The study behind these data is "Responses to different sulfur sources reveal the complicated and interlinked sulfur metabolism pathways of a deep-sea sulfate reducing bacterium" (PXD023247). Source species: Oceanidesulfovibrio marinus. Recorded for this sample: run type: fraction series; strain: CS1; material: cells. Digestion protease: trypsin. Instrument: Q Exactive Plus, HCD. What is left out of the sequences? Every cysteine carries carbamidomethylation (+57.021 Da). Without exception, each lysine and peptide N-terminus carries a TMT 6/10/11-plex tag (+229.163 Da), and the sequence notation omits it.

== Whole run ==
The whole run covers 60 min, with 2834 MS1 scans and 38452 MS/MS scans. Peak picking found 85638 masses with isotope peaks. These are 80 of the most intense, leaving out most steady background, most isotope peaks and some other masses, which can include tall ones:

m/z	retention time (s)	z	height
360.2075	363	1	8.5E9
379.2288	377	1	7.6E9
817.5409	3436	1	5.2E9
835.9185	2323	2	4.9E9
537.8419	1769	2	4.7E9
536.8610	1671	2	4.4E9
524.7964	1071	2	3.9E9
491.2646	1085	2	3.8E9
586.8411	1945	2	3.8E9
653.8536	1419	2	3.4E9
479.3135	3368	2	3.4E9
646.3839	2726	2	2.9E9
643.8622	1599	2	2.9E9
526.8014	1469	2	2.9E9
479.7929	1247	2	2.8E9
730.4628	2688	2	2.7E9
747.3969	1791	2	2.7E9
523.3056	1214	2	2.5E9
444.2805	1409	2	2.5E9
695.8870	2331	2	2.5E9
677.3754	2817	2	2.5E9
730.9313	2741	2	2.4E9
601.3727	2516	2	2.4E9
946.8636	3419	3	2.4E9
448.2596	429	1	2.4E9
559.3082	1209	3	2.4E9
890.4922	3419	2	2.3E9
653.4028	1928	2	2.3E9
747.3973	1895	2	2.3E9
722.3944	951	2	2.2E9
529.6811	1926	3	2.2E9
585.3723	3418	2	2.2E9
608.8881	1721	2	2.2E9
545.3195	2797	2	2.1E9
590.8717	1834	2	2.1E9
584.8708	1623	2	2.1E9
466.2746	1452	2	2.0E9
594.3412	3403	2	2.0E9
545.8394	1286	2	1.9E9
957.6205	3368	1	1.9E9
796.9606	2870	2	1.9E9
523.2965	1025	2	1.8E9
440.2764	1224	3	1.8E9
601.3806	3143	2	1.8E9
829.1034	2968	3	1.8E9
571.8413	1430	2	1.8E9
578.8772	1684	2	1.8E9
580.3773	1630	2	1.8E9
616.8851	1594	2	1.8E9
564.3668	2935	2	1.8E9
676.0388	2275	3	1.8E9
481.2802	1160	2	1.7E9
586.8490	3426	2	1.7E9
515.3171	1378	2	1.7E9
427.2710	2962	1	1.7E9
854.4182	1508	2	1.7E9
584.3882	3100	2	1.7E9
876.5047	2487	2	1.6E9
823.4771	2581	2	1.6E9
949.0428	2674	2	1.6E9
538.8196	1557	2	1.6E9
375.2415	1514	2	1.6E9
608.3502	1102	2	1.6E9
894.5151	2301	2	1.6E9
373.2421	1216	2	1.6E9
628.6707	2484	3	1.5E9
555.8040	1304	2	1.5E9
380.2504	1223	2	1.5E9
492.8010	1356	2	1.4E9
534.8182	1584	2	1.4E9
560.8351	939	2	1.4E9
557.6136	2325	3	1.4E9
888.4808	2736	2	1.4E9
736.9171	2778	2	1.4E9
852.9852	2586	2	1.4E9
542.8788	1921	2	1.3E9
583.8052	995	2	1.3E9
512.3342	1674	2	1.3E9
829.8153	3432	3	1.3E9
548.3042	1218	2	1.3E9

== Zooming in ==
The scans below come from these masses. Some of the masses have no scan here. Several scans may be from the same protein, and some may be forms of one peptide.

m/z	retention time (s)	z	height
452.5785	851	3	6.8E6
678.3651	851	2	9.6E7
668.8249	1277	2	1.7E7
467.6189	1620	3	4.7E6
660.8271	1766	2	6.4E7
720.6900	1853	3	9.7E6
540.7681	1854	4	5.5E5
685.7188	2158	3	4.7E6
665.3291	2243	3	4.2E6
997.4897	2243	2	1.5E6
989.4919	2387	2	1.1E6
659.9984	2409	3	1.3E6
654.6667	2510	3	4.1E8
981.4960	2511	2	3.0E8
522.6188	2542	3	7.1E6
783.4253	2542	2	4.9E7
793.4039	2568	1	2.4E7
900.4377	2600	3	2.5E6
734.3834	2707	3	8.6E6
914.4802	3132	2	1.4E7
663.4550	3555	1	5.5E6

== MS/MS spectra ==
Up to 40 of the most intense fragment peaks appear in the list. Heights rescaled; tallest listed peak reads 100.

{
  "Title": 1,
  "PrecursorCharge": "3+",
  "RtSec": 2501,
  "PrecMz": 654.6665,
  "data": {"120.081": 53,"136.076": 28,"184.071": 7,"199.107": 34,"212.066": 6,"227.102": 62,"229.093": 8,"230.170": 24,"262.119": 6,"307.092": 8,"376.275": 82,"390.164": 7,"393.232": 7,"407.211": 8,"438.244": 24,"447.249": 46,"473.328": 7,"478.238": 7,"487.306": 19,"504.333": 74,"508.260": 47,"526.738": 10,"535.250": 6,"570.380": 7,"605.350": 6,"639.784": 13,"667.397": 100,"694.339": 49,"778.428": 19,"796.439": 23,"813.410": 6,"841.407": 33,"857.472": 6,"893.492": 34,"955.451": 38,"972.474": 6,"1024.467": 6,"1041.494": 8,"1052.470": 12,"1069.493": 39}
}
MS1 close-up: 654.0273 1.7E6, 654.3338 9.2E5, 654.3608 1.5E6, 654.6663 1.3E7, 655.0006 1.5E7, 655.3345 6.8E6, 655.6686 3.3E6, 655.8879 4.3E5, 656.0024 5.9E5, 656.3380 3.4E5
Sequence: YDWFNNPEYQK, probability 0.99
Annotated peaks:
120.081 → Imm-F
136.076 → Imm-Y
199.107 → int PE-CO
227.102 → int PE
229.093 → int NN
230.170 → cleaved tag
262.119 → int FN
376.275 → y1
390.164 → int PEY
393.232 → b1
438.244 → y5-H2O++
447.249 → y5++
487.306 → y2-NH3
504.333 → y2
508.260 → b2
667.397 → y3
694.339 → b3
778.428 → y4-H2O
796.439 → y4
813.410 → a4
841.407 → b4
893.492 → y5
955.451 → b5
1041.494 → a6
1052.470 → b6-NH3
1069.493 → b6

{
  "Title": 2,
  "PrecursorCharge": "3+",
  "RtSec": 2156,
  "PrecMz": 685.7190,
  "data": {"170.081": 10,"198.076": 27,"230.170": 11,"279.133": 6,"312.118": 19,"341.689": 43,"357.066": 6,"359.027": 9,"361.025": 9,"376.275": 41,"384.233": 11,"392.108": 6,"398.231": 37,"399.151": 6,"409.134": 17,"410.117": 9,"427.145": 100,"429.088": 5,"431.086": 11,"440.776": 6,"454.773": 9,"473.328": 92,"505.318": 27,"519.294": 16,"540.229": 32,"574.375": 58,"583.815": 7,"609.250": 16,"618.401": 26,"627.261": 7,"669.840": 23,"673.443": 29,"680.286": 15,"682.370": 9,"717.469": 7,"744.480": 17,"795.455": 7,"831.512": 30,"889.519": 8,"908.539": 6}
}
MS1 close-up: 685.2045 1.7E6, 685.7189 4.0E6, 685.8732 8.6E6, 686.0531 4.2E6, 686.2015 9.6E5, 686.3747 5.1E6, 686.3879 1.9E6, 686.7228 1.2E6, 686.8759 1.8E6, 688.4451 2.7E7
Sequence: VTHDLIQ[+0.9840]EGDVIEK, probability 0.99
Annotated peaks:
230.170 → cleaved tag
341.689 → b4++
376.275 → y1
398.231 → b5++
454.773 → b6++
505.318 → y2
519.294 → b7++
583.815 → b8++
618.401 → y3
669.840 → b10++
682.370 → b4
717.469 → y4
795.455 → b5
889.519 → y6
908.539 → b6

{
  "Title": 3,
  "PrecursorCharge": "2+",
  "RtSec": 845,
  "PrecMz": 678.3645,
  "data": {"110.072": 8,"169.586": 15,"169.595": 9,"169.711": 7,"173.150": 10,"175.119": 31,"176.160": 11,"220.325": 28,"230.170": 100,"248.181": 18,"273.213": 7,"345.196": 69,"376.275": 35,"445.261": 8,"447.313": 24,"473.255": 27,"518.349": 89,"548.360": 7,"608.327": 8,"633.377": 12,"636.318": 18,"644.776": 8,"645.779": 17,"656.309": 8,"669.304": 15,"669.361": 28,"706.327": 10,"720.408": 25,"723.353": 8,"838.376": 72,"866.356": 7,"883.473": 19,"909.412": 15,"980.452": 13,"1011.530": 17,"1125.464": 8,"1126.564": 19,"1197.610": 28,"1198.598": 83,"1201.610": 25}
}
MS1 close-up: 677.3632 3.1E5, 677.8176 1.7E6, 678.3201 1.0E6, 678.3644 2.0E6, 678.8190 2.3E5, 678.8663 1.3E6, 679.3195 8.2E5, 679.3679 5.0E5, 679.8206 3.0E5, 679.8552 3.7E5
Sequence: DQYSDAAK, probability 0.99
Annotated peaks:
230.170 → cleaved tag
345.196 → b1
376.275 → y1
445.261 → a2
447.313 → y2
473.255 → b2
518.349 → y3
608.327 → a3
633.377 → y4
636.318 → b3
669.361 → p-H2O++
706.327 → b4-NH3
720.408 → y5
723.353 → b4
838.376 → b5
883.473 → y6
909.412 → b6
980.452 → b7
1011.530 → y7

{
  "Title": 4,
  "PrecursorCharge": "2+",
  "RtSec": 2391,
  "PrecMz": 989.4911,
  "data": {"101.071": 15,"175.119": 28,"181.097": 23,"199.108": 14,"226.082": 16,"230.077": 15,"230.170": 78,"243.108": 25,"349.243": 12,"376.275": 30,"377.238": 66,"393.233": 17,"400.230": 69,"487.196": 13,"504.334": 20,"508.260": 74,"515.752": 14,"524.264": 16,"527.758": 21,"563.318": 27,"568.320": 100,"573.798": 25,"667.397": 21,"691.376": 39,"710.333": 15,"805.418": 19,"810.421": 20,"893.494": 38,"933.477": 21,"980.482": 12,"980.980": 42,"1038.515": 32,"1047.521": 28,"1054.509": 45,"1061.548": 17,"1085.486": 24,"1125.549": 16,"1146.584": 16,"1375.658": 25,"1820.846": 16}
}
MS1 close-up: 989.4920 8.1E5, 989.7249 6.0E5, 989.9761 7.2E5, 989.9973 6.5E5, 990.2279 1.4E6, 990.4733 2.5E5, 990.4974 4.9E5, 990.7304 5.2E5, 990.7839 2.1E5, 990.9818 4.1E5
Against scan 1, the neutral mass is about 15.99 Da heavier. The peaks in common include that scan's b1, b2, y1, y2, y3 and y5. Moved by the same mass: scan 1's b3 to 710.333, b6 to 1085.486.
Sequence: YDW[+15.9949]FNNPEYQK, probability 0.75
Annotated peaks:
101.071 → Imm-Q
230.170 → cleaved tag
376.275 → y1
393.233 → b1
504.334 → y2
508.260 → b2
667.397 → y3
710.333 → b3
893.494 → y5
980.482 → p-H2O++
980.980 → p-NH3++
1085.486 → b6

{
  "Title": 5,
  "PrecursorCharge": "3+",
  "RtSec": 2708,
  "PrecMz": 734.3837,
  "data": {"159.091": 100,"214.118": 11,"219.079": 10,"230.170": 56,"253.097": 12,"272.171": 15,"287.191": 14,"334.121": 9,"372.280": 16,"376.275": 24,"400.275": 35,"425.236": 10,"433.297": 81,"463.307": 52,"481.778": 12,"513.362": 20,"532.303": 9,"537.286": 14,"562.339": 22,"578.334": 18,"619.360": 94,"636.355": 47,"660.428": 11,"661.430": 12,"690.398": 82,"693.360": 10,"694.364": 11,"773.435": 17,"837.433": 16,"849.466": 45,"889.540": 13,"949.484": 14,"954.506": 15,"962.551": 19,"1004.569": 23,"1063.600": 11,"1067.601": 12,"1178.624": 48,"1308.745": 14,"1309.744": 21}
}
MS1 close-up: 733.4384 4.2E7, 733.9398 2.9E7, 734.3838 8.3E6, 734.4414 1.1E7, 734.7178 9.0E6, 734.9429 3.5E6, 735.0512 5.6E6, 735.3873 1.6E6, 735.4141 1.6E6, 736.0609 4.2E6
Sequence: SGYVVNLTDWM[+15.9949]AGEGK, probability 0.99
Annotated peaks:
159.091 → Imm-W
214.118 → int VN
219.079 → int M[+15.9949]A
230.170 → cleaved tag
334.121 → int WM[+15.9949]
376.275 → y1
433.297 → y2
537.286 → b3
562.339 → y3
619.360 → y4
636.355 → b4
690.398 → y5
773.435 → y6-CH4SO
837.433 → y6
849.466 → b6
962.551 → b7
1063.600 → b8
1178.624 → b9
Looks chimeric with: GIIFIDDSK (2+), giving b2 400.275, y2 463.307, b3 513.362, y3 578.334, b4 660.428, y4 693.360

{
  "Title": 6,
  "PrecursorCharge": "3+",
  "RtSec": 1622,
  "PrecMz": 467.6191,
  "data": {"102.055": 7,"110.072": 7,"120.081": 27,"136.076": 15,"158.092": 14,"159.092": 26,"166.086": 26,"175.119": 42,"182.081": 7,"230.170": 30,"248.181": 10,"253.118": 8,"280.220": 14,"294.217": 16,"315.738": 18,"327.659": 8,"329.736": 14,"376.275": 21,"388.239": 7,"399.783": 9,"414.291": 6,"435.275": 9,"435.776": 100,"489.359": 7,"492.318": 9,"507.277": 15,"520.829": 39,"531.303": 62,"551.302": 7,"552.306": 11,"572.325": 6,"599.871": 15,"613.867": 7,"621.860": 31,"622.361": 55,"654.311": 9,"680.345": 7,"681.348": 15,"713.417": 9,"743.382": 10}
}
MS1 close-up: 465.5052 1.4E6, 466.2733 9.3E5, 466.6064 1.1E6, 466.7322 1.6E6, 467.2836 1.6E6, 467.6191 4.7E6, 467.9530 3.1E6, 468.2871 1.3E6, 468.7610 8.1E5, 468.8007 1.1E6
Sequence: KAPDLGWR, probability 0.99
Annotated peaks:
158.092 → y1-NH3
159.092 → Imm-W
175.119 → y1
230.170 → cleaved tag
294.217 → b1++
329.736 → b2++
435.776 → b4++
492.318 → b5++
520.829 → b6++
531.303 → y4
613.867 → b7++
743.382 → y6

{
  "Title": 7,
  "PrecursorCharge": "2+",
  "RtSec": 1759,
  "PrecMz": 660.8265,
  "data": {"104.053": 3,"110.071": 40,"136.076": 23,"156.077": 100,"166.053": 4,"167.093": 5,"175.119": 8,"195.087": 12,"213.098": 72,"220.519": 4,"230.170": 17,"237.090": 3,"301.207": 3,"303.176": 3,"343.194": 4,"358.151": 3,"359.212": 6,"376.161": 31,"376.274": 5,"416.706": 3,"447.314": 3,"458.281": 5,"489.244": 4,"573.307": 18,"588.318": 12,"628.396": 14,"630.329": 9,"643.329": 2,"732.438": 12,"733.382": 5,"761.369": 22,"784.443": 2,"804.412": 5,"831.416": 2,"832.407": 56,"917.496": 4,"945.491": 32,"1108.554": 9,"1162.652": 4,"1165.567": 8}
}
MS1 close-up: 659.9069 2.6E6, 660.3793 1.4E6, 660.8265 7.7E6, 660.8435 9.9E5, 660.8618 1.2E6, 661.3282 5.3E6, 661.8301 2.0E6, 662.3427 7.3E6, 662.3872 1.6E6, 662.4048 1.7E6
Sequence: EVDGMAIYGH, probability 0.99
Annotated peaks:
104.053 → Imm-M
110.071 → Imm-H
136.076 → Imm-Y
156.077 → y1
195.087 → y2-H2O
213.098 → y2
230.170 → cleaved tag
358.151 → y3-H2O
359.212 → b1
376.161 → y3
458.281 → b2
489.244 → y4
573.307 → b3
630.329 → b4
761.369 → b5
804.412 → a6
832.407 → b6
917.496 → a7
945.491 → b7
1108.554 → b8
1165.567 → b9

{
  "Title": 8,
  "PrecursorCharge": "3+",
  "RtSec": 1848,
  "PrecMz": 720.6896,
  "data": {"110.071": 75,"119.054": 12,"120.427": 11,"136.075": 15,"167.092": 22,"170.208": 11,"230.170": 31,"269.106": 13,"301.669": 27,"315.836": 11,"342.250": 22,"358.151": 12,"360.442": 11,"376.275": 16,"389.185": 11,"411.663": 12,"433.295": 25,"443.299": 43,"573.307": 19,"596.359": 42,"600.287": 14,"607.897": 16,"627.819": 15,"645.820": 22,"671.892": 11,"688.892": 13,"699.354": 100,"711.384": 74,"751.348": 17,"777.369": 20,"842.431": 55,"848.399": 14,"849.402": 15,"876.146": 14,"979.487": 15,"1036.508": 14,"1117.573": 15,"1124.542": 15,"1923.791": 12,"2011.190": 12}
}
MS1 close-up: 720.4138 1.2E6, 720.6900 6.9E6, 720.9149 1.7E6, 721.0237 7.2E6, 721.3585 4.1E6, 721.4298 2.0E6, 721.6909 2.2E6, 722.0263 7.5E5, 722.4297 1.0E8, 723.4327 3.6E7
Sequence: EVDGM[+15.9949]AIYGHMDYGK, probability 0.99
Annotated peaks:
110.071 → Imm-H
136.075 → Imm-Y
230.170 → cleaved tag
269.106 → int HM
358.151 → int YGH
376.275 → y1
389.185 → int GM[+15.9949]AI
433.295 → y2
573.307 → b3
596.359 → y3
600.287 → y8++
699.354 → p-CH4SO+++
711.384 → y4
777.369 → b5
842.431 → y5
848.399 → b6
849.402 → b6 isotope
979.487 → y6
1036.508 → y7
1117.573 → b9-CH4SO
1124.542 → b8

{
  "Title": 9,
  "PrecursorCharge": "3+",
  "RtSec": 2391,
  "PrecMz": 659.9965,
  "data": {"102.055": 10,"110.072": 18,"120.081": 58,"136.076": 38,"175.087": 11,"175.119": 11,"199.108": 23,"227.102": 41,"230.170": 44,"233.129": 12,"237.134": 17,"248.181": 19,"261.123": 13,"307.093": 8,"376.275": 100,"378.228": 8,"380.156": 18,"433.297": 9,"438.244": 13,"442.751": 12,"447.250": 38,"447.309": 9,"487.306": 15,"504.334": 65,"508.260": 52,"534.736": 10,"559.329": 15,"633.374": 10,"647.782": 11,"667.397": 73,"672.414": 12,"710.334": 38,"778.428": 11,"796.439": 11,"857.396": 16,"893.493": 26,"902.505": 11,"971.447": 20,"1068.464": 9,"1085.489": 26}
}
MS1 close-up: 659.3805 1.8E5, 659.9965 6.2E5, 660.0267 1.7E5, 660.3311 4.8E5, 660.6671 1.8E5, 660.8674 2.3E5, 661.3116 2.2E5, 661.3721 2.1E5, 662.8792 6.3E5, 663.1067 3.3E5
Compared with scan 1, the neutral mass is about 15.99 Da heavier. The peaks in common include that scan's b2, y1, y2, y3, y4, y5 and y5++. Shifted by that mass: that scan's b3 to 710.334, b4 to 857.396, b5 to 971.447, b6 to 1085.489.
Sequence: YDW[+15.9949]FNNPEYQK, probability 0.90
Annotated peaks:
102.055 → Imm-E
120.081 → Imm-F
136.076 → Imm-Y
199.108 → int PE-CO
227.102 → int PE
230.170 → cleaved tag
376.275 → y1
438.244 → y5-H2O++
447.250 → y5++
487.306 → y2-NH3
504.334 → y2
508.260 → b2
667.397 → y3
710.334 → b3
778.428 → y4-H2O
796.439 → y4
857.396 → b4
893.493 → y5
971.447 → b5
1068.464 → b6-NH3
1085.489 → b6

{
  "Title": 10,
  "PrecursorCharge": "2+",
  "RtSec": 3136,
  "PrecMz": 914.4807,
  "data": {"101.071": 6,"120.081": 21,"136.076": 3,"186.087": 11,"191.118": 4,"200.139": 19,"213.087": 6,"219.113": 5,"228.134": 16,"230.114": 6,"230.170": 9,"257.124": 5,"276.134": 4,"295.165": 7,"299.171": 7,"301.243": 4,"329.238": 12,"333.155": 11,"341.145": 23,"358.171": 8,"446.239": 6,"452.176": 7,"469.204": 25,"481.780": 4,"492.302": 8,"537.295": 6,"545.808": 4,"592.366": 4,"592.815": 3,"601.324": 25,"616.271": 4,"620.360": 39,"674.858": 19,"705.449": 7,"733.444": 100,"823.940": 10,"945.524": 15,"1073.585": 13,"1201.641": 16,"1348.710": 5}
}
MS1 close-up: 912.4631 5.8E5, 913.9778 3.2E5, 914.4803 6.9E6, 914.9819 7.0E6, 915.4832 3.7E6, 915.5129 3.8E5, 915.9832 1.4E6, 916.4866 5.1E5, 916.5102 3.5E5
Sequence: VYQLPDQQFANLY, probability 0.99
Annotated peaks:
101.071 → Imm-Q
120.081 → Imm-F
136.076 → Imm-Y
186.087 → int AN
191.118 → int FA-CO
200.139 → int NL-CO
213.087 → int PD
219.113 → int FA
228.134 → int NL
230.170 → cleaved tag
257.124 → int QQ
276.134 → int QF
295.165 → y2
299.171 → int ANL
301.243 → a1
329.238 → b1
333.155 → int FAN
341.145 → int PDQ
446.239 → int FANL
469.204 → int PDQQ
492.302 → b2
592.366 → a3
616.271 → int PDQQF
620.360 → b3
705.449 → a4
733.444 → b4
945.524 → b6
1073.585 → b7
1201.641 → b8
1348.710 → b9

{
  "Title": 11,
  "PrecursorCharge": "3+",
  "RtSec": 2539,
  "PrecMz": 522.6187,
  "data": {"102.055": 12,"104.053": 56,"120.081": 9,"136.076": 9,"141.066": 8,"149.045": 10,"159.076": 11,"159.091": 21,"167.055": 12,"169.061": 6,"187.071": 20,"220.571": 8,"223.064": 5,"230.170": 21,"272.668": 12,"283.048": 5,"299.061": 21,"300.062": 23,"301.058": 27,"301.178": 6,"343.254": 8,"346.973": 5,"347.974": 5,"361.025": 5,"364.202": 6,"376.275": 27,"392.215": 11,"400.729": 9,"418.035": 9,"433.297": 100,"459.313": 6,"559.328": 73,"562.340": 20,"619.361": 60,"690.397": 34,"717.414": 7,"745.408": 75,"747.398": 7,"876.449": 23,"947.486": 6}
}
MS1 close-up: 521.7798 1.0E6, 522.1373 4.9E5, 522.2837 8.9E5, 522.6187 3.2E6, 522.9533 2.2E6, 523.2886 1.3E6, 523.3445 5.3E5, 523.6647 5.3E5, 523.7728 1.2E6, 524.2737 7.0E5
Compared with scan 5, the neutral mass is about 635.30 Da lighter. Recurring here: that scan's y1, y2, y3, y4 and y5.
Sequence: LTDWMAGEGK, probability 0.99
Annotated peaks:
102.055 → Imm-E
104.053 → Imm-M
159.076 → int GE-CO
159.091 → Imm-W
169.061 → int GE-H2O
187.071 → int GE
230.170 → cleaved tag
272.668 → y3-H2O++
301.178 → y4-H2O++
343.254 → b1
376.275 → y1
433.297 → y2
559.328 → b3
562.340 → y3
619.361 → y4
690.397 → y5
717.414 → a4
745.408 → b4
876.449 → b5
947.486 → b6

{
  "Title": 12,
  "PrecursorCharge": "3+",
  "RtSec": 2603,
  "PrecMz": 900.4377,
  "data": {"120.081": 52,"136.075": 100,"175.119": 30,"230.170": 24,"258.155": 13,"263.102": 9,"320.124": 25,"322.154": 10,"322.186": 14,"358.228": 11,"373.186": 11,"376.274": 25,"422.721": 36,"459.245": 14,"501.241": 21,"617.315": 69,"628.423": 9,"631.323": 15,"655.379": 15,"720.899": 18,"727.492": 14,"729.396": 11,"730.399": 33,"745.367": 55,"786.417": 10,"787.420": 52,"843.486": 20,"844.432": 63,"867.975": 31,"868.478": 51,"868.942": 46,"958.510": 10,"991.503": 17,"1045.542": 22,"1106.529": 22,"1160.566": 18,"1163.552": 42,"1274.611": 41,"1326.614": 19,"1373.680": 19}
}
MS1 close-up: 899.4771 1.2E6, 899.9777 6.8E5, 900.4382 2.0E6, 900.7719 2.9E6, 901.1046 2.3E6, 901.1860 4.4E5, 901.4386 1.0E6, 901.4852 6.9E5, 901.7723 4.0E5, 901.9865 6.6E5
Sequence: QSGENVFDGYVNDSDLIGTHFR, probability 0.99
Annotated peaks:
120.081 → Imm-F
136.075 → Imm-Y
175.119 → y1
230.170 → cleaved tag
263.102 → int FD
320.124 → int FDG
322.186 → y2
358.228 → b1
459.245 → y3
617.315 → y5
631.323 → b4
730.399 → y6
745.367 → b5
843.486 → y7
844.432 → b6
958.510 → y8
991.503 → b7
1045.542 → y9
1106.529 → b8
1160.566 → y10
1163.552 → b9
1274.611 → y11
1326.614 → b10
1373.680 → y12

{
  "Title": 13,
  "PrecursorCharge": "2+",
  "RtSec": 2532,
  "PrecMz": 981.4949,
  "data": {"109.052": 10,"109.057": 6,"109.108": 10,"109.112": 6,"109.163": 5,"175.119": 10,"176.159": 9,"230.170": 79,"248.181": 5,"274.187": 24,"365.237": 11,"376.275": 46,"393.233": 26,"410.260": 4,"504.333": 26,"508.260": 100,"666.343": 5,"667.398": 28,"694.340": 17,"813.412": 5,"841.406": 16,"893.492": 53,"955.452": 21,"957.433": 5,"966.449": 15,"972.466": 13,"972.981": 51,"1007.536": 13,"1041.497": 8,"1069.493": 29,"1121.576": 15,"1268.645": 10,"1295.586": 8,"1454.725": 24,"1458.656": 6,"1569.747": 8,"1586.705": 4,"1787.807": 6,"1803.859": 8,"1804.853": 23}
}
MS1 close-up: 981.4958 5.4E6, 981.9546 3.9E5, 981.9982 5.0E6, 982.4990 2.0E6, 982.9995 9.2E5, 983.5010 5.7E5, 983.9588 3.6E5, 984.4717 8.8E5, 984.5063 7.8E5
The same neutral mass as scan 1, in a different charge state. The peaks in common include scan 1's b3, b4, b5, b6, y1, y2, y3 and y5.
Sequence: YDWFNNPEYQK, probability 0.99
Annotated peaks:
230.170 → cleaved tag
365.237 → a1
376.275 → y1
393.233 → b1
504.333 → y2
508.260 → b2
666.343 → a3
667.398 → y3
694.340 → b3
813.412 → a4
841.406 → b4
893.492 → y5
955.452 → b5
972.981 → p-NH3++
1007.536 → y6
1041.497 → a6
1069.493 → b6
1121.576 → y7
1268.645 → y8
1295.586 → b8
1454.725 → y9
1458.656 → b9
1569.747 → y10
1586.705 → b10

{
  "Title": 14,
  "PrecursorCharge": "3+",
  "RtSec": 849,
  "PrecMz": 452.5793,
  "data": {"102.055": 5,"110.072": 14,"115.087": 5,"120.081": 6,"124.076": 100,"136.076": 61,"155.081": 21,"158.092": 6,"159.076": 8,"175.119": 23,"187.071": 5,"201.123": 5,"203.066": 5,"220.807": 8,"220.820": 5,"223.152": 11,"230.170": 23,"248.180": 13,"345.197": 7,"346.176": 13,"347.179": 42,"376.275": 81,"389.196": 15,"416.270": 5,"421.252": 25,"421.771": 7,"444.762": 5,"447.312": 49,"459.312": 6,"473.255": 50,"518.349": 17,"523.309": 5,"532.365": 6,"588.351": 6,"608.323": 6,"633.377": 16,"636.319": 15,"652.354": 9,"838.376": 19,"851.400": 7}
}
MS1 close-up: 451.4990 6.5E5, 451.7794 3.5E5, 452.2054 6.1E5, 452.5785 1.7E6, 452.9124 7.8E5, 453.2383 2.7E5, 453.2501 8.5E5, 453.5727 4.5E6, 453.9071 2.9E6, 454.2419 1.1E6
Same neutral mass as scan 3, in a different charge state and at about the same time. Recurring here: scan 3's b1, b2, b3, b5, y1, y2, y3 and y4.
Sequence: DQYSDAAK, probability 0.99
Annotated peaks:
136.076 → Imm-Y
159.076 → int DA-CO
187.071 → int DA
203.066 → int SD
230.170 → cleaved tag
345.197 → b1
376.275 → y1
447.312 → y2
473.255 → b2
518.349 → y3
608.323 → a3
633.377 → y4
636.319 → b3
838.376 → b5

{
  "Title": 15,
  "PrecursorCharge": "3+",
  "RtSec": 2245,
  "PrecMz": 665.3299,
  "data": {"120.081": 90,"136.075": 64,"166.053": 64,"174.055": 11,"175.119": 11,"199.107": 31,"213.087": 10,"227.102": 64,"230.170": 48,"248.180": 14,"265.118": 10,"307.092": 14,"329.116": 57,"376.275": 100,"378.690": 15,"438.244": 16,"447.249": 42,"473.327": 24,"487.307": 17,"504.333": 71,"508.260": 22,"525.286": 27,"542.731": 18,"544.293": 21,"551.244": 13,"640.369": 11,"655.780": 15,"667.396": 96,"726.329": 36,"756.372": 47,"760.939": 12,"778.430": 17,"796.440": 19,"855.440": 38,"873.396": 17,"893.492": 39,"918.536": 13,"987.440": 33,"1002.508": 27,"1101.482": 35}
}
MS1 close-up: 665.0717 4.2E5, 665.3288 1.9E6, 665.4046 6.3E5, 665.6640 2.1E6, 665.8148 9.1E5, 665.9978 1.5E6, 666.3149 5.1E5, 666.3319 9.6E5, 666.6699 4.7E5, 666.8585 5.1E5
Against scan 1, this peptide measures about 31.99 Da heavier. Shared peaks include scan 1's b2, y1, y2, y3, y4, y5 and y5++. Shifted by that mass: scan 1's b3 to 726.329, b4 to 873.396, b5 to 987.440, b6 to 1101.482.
Sequence: YDW[+31.9898]FNNPEYQK, probability 0.90
Annotated peaks:
120.081 → Imm-F
136.075 → Imm-Y
199.107 → int PE-CO
227.102 → int PE
230.170 → cleaved tag
376.275 → y1
438.244 → y5-H2O++
447.249 → y5++
487.307 → y2-NH3
504.333 → y2
508.260 → b2
667.396 → y3
726.329 → b3
778.430 → y4-H2O
796.440 → y4
873.396 → b4
893.492 → y5
987.440 → b5
1101.482 → b6

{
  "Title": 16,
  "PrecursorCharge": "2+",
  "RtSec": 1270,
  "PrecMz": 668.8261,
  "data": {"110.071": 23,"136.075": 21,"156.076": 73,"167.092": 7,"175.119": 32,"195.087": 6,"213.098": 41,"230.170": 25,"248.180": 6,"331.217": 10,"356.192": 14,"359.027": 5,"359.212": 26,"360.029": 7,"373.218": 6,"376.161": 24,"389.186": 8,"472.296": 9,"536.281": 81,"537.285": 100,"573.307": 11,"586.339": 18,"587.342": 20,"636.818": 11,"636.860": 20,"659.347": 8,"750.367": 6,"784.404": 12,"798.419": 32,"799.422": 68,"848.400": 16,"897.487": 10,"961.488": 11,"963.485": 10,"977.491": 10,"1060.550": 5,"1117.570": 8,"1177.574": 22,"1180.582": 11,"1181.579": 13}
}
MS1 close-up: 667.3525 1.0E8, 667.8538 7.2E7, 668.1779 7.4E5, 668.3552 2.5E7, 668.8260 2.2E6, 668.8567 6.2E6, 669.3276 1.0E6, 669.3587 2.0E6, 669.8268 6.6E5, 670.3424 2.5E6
Against scan 7, the neutral mass is about 16.00 Da heavier. Recurring here: scan 7's b1, b3, y1, y2 and y3. Moved by the same mass: that scan's b6 to 848.400, b7 to 961.488, b9 to 1181.579.
Sequence: EVDGM[+15.9949]AIYGH, probability 0.99
Annotated peaks:
110.071 → Imm-H
136.075 → Imm-Y
156.076 → y1
195.087 → y2-H2O
213.098 → y2
230.170 → cleaved tag
331.217 → a1
359.212 → b1
376.161 → y3
389.186 → int GM[+15.9949]AI
573.307 → b3
784.404 → b6-CH4SO
848.400 → b6
897.487 → b7-CH4SO
961.488 → b7
1060.550 → b8-CH4SO
1117.570 → b9-CH4SO
1181.579 → b9

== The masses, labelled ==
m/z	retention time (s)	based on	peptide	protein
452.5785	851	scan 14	DQYSDAAK	Carbohydrate ABC transporter substrate-binding protein (A0A6P1ZCR0)
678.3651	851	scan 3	DQYSDAAK	Carbohydrate ABC transporter substrate-binding protein (A0A6P1ZCR0)
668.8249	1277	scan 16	EVDGM[+15.9949]AIYGH	Carbohydrate ABC transporter substrate-binding protein (A0A6P1ZCR0)
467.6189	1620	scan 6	KAPDLGWR	Carbohydrate ABC transporter substrate-binding protein (A0A6P1ZCR0)
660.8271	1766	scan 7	EVDGMAIYGH	Carbohydrate ABC transporter substrate-binding protein (A0A6P1ZCR0)
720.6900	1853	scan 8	EVDGM[+15.9949]AIYGHMDYGK	Carbohydrate ABC transporter substrate-binding protein (A0A6P1ZCR0)
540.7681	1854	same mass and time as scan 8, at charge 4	EVDGM[+15.9949]AIYGHMDYGK	Carbohydrate ABC transporter substrate-binding protein (A0A6P1ZCR0)
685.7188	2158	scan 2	VTHDLIQ[+0.9840]EGDVIEK	Carbohydrate ABC transporter substrate-binding protein (A0A6P1ZCR0)
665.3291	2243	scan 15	YDW[+31.9898]FNNPEYQK	Carbohydrate ABC transporter substrate-binding protein (A0A6P1ZCR0)
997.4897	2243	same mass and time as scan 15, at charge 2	YDW[+31.9898]FNNPEYQK	Carbohydrate ABC transporter substrate-binding protein (A0A6P1ZCR0)
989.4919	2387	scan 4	YDW[+15.9949]FNNPEYQK (uncertain)	Carbohydrate ABC transporter substrate-binding protein (A0A6P1ZCR0), if the peptide is right
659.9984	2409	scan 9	YDW[+15.9949]FNNPEYQK	Carbohydrate ABC transporter substrate-binding protein (A0A6P1ZCR0)
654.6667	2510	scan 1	YDWFNNPEYQK	Carbohydrate ABC transporter substrate-binding protein (A0A6P1ZCR0)
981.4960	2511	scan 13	YDWFNNPEYQK	Carbohydrate ABC transporter substrate-binding protein (A0A6P1ZCR0)
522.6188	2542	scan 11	LTDWMAGEGK	Carbohydrate ABC transporter substrate-binding protein (A0A6P1ZCR0)
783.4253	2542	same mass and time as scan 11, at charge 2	LTDWMAGEGK	Carbohydrate ABC transporter substrate-binding protein (A0A6P1ZCR0)
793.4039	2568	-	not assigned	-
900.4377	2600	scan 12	QSGENVFDGYVNDSDLIGTHFR	Carbohydrate ABC transporter substrate-binding protein (A0A6P1ZCR0)
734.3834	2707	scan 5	SGYVVNLTDWM[+15.9949]AGEGK	Carbohydrate ABC transporter substrate-binding protein (A0A6P1ZCR0)
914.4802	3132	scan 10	VYQLPDQQFANLY	Carbohydrate ABC transporter substrate-binding protein (A0A6P1ZCR0)
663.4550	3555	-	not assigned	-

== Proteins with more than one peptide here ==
- Scans 1, 2, 3, 5, 6, 7, 8, 9, 10, 11, 12, 13, 14, 15 and 16: 10 peptides of Carbohydrate ABC transporter substrate-binding protein (DQK91_16830, A0A6P1ZCR0). These scans cover residues 29-36, 101-114, 120-157, 182-194, 198-208 and 240-262 of its 580 residues. Scan 4 may belong here too.